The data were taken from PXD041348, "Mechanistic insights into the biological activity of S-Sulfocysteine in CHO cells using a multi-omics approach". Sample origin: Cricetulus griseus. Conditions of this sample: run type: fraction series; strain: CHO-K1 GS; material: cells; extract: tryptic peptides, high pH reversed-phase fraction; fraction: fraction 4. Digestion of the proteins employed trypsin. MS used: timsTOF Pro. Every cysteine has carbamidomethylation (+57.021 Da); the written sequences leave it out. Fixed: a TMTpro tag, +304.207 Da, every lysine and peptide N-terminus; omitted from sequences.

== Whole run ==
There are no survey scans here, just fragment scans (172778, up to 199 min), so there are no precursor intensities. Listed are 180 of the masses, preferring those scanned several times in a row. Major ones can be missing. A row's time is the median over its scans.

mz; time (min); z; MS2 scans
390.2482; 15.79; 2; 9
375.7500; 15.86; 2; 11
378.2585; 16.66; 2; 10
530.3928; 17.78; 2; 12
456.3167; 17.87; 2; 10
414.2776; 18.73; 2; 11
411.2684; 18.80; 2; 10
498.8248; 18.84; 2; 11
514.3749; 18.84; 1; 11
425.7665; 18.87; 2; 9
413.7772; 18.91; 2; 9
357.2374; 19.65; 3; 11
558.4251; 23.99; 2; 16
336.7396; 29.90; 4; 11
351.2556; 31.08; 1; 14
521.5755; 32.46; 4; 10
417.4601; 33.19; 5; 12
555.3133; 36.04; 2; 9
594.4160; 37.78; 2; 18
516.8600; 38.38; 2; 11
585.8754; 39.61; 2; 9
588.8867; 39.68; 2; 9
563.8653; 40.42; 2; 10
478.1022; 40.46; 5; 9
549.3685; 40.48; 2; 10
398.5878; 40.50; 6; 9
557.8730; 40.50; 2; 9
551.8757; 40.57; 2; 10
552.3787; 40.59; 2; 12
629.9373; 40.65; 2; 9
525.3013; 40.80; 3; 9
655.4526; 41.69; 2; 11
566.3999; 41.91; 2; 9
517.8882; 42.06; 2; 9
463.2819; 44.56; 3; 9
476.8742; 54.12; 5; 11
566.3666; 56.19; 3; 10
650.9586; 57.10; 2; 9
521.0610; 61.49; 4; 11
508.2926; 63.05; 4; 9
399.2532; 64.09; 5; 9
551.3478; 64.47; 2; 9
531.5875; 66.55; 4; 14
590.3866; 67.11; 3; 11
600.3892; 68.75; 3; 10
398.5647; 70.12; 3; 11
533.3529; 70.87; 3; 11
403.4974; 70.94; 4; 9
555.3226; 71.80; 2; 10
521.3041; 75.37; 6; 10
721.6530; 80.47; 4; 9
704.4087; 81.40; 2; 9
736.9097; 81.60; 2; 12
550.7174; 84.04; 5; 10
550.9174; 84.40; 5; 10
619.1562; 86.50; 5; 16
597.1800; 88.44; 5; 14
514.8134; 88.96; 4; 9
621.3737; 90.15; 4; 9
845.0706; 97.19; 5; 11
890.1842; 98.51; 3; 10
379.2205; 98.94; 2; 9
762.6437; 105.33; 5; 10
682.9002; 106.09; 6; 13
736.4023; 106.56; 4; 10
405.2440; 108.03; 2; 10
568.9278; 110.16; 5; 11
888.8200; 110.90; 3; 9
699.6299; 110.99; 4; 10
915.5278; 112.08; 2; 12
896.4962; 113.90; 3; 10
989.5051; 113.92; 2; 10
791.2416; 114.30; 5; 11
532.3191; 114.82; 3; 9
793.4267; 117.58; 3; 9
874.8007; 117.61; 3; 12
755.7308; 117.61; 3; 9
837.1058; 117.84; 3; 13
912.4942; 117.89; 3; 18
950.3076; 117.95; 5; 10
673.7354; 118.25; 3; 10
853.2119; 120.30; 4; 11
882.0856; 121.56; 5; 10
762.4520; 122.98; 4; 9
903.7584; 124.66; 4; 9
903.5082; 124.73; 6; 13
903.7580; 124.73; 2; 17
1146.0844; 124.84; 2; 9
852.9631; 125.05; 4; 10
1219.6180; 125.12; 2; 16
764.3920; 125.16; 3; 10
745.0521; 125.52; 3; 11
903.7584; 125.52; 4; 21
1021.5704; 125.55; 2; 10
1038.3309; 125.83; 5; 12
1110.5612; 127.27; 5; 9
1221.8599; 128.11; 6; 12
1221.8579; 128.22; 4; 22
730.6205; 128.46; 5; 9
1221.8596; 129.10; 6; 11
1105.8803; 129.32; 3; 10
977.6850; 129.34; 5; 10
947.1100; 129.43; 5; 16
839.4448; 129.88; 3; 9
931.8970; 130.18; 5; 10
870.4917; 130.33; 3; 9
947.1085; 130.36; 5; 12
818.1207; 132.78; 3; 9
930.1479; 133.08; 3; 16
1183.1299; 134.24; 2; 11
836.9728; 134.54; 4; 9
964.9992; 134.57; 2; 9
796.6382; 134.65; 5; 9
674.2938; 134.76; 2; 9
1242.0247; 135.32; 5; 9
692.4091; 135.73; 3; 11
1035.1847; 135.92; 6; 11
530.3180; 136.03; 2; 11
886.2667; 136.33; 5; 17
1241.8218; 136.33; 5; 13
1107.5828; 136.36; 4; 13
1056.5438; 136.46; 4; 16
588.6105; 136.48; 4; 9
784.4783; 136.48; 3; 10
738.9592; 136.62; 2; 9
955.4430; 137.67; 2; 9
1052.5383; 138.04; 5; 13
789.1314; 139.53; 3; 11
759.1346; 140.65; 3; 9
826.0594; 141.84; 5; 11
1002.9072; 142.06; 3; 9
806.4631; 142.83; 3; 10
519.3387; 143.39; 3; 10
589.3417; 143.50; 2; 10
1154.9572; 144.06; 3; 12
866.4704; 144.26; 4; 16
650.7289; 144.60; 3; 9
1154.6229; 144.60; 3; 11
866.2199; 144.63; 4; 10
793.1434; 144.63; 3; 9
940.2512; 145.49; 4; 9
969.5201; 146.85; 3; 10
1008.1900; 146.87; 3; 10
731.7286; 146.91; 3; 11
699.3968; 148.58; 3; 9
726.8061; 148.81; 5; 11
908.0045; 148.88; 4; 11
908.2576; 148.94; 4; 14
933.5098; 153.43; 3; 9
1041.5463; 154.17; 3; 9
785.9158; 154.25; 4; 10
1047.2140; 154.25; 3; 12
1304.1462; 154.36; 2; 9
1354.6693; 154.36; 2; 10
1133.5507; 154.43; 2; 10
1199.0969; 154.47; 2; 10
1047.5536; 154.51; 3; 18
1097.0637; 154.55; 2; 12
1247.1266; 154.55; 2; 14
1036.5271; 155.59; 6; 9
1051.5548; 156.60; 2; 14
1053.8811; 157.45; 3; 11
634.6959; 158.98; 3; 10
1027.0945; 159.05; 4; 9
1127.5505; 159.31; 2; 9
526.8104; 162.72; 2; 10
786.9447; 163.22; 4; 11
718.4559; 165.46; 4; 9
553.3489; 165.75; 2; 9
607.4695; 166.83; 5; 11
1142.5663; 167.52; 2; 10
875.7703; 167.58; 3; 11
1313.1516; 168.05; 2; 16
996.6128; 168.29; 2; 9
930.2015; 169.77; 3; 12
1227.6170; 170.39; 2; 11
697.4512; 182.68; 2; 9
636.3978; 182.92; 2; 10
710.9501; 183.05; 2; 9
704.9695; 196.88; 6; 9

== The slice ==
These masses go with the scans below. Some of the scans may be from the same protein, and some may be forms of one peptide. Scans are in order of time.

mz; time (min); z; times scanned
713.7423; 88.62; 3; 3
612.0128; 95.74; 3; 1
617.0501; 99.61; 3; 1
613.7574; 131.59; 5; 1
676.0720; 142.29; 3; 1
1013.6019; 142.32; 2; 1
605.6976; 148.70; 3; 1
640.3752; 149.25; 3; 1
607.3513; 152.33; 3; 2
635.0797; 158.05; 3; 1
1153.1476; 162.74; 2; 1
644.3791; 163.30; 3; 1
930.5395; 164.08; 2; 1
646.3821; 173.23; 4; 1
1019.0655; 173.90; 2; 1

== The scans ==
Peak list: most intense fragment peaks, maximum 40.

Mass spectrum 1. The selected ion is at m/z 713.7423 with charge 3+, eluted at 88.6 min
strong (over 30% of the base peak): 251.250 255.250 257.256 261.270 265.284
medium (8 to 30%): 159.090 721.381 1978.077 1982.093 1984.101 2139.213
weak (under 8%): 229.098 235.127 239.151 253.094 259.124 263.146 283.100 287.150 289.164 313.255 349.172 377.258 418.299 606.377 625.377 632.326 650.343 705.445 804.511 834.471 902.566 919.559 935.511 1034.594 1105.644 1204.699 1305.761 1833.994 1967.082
Candidate: SNGSALTVWGTGKPR
ID confidence: 0.90
Runners-up: none close
Assigned peaks: 919.559 = y6, 1105.644 = y7 +W, 1305.761 = y9 +TV, 650.343 = b4, 721.381 = b5 +A, 834.471 = b6 +L, 935.511 = b7 +T, 632.326 = b4-H2O, 2139.213 = prec, 159.090 = imm. W

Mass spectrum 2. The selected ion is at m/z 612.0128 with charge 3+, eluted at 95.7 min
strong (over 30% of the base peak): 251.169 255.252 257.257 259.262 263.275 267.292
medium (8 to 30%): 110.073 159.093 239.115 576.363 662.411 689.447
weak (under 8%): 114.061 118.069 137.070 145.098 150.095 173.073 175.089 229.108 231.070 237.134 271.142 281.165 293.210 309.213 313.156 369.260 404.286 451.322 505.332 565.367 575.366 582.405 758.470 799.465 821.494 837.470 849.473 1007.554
Candidate: VTALCWHPNK
ID confidence: 0.90
Runners-up: none close
Assigned peaks: 451.322 = y1 +K, 565.367 = y2 +N, 662.411 = y3 +P, 799.465 = y4 +H, 404.286 = b1 +V, 505.332 = b2 +T, 576.363 = b3 +A, 689.447 = b4 +L, 849.473 = b5 +C, 110.073 = imm. H, 159.093 = imm. W

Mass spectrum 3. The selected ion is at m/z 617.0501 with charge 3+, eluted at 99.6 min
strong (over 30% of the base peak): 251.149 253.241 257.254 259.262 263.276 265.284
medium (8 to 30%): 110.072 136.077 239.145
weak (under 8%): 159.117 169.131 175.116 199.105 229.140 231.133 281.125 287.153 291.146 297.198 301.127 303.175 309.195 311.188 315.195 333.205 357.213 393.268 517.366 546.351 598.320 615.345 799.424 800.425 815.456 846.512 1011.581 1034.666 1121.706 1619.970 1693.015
Candidate: KTPVSLPELTR
ID confidence: 0.90
Runners-up: none close
Assigned peaks: 175.116 = y1 +R, 615.345 = y5, 815.456 = y7 +SL, 1011.581 = y9 +PV, 1034.666 = b4, 1121.706 = b5 +S, 598.320 = y5-NH3

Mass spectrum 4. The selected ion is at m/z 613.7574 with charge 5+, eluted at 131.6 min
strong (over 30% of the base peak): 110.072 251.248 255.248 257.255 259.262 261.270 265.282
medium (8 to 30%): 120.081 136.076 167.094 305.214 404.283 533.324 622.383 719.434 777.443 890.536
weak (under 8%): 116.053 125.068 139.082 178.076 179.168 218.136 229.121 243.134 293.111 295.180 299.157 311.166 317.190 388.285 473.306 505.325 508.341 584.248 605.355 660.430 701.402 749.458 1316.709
Candidate: VEPFLPGHYEVLDLKPNGK
ID confidence: 0.90
Runners-up: none close
Assigned peaks: 508.341 = y2 +GK, 622.383 = y3 +N, 719.434 = y4 +P, 404.283 = b1 +V, 533.324 = b2 +E, 777.443 = b4 +PF, 890.536 = b5 +L, 605.355 = y3-NH3, 505.325 = a2, 584.248 = int(PGHYE), 110.072 = imm. H, 120.081 = imm. F, 136.076 = imm. Y, 305.214 = intact tag

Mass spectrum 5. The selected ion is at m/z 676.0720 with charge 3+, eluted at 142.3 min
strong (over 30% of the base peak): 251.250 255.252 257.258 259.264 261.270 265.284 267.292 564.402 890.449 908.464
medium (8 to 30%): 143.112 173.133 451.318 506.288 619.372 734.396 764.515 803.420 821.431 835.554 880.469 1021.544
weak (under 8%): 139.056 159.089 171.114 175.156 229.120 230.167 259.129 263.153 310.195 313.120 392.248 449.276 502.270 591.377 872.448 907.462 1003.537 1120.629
Candidate: SGGLDSSLVAASLLK
ID confidence: 0.99
Runners-up: none close
Assigned peaks: 451.318 = y1 +K, 564.402 = y2 +L, 764.515 = y4 +SL, 835.554 = y5 +A, 392.248 = b1 +S, 506.288 = b3 +GG, 619.372 = b4 +L, 734.396 = b5 +D, 821.431 = b6 +S, 908.464 = b7 +S, 1021.544 = b8 +L, 803.420 = b6-H2O, 890.449 = b7-H2O, 1003.537 = b8-H2O, 591.377 = a4, 880.469 = a7

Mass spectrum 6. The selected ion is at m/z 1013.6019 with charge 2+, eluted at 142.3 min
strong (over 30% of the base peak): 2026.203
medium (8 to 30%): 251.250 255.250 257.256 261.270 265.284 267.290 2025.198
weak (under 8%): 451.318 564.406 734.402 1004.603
Same neutral mass as scan 5, at another charge and at about the same time. Shared peaks include scan 5's b5, y1 and y2.
Candidate: SGGLDSSLVAASLLK
ID confidence: 0.60
Runners-up: none close
Assigned peaks: 451.318 = y1 +K, 564.406 = y2 +L, 734.402 = b5, 1004.603 = prec-H2O++, 2026.203 = prec

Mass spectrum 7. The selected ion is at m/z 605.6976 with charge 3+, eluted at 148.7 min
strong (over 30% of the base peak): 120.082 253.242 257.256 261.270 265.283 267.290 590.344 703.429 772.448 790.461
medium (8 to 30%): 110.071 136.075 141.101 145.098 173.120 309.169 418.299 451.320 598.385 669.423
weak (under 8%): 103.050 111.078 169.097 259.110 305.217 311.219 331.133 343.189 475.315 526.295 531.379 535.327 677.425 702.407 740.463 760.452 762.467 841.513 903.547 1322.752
Candidate: LGDLSLATAAFK
ID confidence: 0.99
Runners-up: none close
Assigned peaks: 451.320 = y1 +K, 598.385 = y2 +F, 669.423 = y3 +A, 740.463 = y4 +A, 841.513 = y5 +T, 418.299 = b1 +L, 475.315 = b2 +G, 590.344 = b3 +D, 703.429 = b4 +L, 790.461 = b5 +S, 903.547 = b6 +L, 1322.752 = y10-H2O, 772.448 = b5-H2O, 762.467 = a5, 120.082 = imm. F

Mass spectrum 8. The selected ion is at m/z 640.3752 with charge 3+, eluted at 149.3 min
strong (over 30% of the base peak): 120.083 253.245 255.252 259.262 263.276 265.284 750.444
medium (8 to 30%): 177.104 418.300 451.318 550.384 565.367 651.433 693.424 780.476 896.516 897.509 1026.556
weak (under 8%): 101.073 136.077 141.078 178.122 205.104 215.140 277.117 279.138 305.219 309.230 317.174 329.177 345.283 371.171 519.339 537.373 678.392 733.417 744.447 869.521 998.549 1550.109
Candidate: LFQGFELETVK
ID confidence: 0.99
Runners-up: none close
Assigned peaks: 451.318 = y1 +K, 550.384 = y2 +V, 651.433 = y3 +T, 780.476 = y4 +E, 418.300 = b1 +L, 565.367 = b2 +F, 693.424 = b3 +Q, 750.444 = b4 +G, 897.509 = b5 +F, 1026.556 = b6 +E, 733.417 = b4-NH3, 537.373 = a2, 869.521 = a5, 277.117 = int(FE), 120.083 = imm. F

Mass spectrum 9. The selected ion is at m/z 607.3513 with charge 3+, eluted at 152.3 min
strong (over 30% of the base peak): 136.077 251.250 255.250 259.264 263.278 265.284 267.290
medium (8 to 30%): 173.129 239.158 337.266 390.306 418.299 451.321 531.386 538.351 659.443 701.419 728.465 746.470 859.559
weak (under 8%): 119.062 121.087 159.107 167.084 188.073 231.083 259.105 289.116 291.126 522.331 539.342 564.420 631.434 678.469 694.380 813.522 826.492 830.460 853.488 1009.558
Candidate: ILQSLMEYSK
ID confidence: 0.99
Runners-up: none close
Assigned peaks: 451.321 = y1 +K, 538.351 = y2 +S, 701.419 = y3 +Y, 830.460 = y4 +E, 418.299 = b1 +I, 531.386 = b2 +L, 659.443 = b3 +Q, 746.470 = b4 +S, 859.559 = b5 +L, 728.465 = b4-H2O, 390.306 = a1, 136.077 = imm. Y

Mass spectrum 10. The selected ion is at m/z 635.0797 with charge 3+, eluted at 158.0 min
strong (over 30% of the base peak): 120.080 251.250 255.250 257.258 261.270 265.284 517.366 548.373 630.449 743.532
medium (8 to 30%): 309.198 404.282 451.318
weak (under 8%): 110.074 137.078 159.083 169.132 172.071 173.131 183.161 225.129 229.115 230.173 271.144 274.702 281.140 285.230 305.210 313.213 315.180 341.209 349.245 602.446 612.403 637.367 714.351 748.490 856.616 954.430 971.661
Candidate: VLILLGGNALSPK
ID confidence: 0.99
Runners-up: none close
Assigned peaks: 451.318 = y1 +K, 548.373 = y2 +P, 748.490 = y4 +LS, 404.282 = b1 +V, 517.366 = b2 +L, 630.449 = b3 +I, 743.532 = b4 +L, 856.616 = b5 +L, 309.198 = y3-H2O++

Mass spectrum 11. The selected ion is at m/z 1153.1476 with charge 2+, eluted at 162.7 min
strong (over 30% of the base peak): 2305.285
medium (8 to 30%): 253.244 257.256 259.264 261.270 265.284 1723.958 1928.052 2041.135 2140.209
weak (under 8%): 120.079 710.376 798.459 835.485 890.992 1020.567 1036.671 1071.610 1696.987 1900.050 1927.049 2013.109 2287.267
Candidate: no confident match

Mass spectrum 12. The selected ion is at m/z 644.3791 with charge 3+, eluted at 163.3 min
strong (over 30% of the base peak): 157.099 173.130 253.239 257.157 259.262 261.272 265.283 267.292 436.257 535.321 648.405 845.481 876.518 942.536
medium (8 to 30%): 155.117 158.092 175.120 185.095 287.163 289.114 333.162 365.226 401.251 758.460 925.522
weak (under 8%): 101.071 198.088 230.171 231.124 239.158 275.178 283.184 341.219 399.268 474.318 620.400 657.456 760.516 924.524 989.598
Candidate: MVLLDLPSIGSQVVR
ID confidence: 0.99
Runners-up: none close
Assigned peaks: 175.120 = y1 +R, 758.460 = y7, 845.481 = y8 +S, 942.536 = y9 +P, 436.257 = b1 +M, 535.321 = b2 +V, 648.405 = b3 +L, 876.518 = b5 +LD, 989.598 = b6 +L, 158.092 = y1-NH3, 257.157 = y2-NH3, 924.524 = y9-H2O, 925.522 = y9-NH3, 101.071 = imm. Q

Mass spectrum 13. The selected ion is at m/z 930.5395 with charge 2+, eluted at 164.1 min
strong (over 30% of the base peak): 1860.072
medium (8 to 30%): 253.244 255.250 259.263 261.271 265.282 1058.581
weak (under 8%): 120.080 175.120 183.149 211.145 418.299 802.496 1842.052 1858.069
Candidate: LAVVDPLFGMQPIR
ID confidence: 0.60
Runners-up: none close
Assigned peaks: 175.120 = y1 +R, 1058.581 = y9, 418.299 = b1 +L, 802.496 = b5, 1860.072 = prec, 120.080 = imm. F

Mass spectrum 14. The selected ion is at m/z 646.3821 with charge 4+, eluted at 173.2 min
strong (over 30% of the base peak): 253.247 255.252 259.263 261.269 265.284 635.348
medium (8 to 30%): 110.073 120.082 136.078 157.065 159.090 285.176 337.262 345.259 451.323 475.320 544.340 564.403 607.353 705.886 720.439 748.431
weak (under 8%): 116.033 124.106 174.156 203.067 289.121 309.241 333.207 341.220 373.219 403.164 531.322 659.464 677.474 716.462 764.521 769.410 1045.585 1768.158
Against scan 5, this peptide measures about 556.31 Da heavier. The peaks in common include that scan's y1, y2 and y4.
Candidate: IGCLLSGGLDSSLVAASLLK
ID confidence: 0.90
Runners-up: none close
Assigned peaks: 451.323 = y1 +K, 564.403 = y2 +L, 764.521 = y4 +SL, 475.320 = b2 +IG, 635.348 = b3 +C, 748.431 = b4 +L, 1045.585 = y18-H2O++, 607.353 = a3, 720.439 = a4

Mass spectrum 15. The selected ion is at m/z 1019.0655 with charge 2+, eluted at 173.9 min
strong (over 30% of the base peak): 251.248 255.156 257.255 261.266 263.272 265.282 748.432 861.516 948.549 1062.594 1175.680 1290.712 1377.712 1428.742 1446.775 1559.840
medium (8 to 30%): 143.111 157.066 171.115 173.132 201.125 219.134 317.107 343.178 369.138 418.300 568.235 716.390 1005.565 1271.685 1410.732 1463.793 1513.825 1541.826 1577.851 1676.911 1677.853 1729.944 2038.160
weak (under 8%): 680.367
Candidate: IGCLLSGGLDSSLVAASL
ID confidence: 0.99
Runners-up: none close
Assigned peaks: 219.134 = y2 +SL, 418.300 = b1 +I, 748.432 = b4 +GCL, 861.516 = b5 +L, 948.549 = b6 +S, 1005.565 = b7 +G, 1062.594 = b8 +G, 1175.680 = b9 +L, 1290.712 = b10 +D, 1377.712 = b11 +S, 1577.851 = b13 +SL, 1676.911 = b14 +V, 201.125 = y2-H2O, 1271.685 = y14-H2O, 1446.775 = b12-H2O, 1559.840 = b13-H2O, 1729.944 = b15-H2O

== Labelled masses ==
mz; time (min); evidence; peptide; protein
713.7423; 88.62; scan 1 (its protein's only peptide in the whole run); SNGSALTVWGTGKPR; GFUS (rests on one peptide)
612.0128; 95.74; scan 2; VTALCWHPNK; Gemin5
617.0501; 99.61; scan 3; KTPVSLPELTR; Gemin5
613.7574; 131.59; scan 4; VEPFLPGHYEVLDLKPNGK; ASNS
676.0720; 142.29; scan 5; SGGLDSSLVAASLLK; ASNS
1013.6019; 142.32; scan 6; SGGLDSSLVAASLLK (uncertain); ASNS, if the peptide is right
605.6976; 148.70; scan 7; LGDLSLATAAFK; Gemin5
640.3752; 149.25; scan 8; LFQGFELETVK; ASNS
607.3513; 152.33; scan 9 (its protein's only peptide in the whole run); ILQSLMEYSK; Hook2 (rests on one peptide)
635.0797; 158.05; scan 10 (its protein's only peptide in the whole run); VLILLGGNALSPK; Mad2l1bp (rests on one peptide)
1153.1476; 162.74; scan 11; unlabelled; -
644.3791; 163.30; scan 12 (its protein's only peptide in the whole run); MVLLDLPSIGSQVVR; Vps53 (rests on one peptide)
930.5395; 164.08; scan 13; LAVVDPLFGMQPIR (uncertain); ASNS, if the peptide is right
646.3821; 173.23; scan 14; IGCLLSGGLDSSLVAASLLK; ASNS
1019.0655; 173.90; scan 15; IGCLLSGGLDSSLVAASL; ASNS

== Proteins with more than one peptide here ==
- Scans 2, 3 and 7: 3 peptides of Gem-associated protein 5 (Gemin5, A0A9J7GHQ5). These scans cover residues 429-438, 1262-1273 and 1423-1433 of its 1505 residues.
- Scans 4, 5, 8, 14 and 15: 5 peptides of Asparagine synthetase [glutamine-hydrolyzing] (ASNS, P19891). These scans cover residues 177-195, 222-232 and 253-272 of its 561 residues. Scans 6 and 13 may belong here too.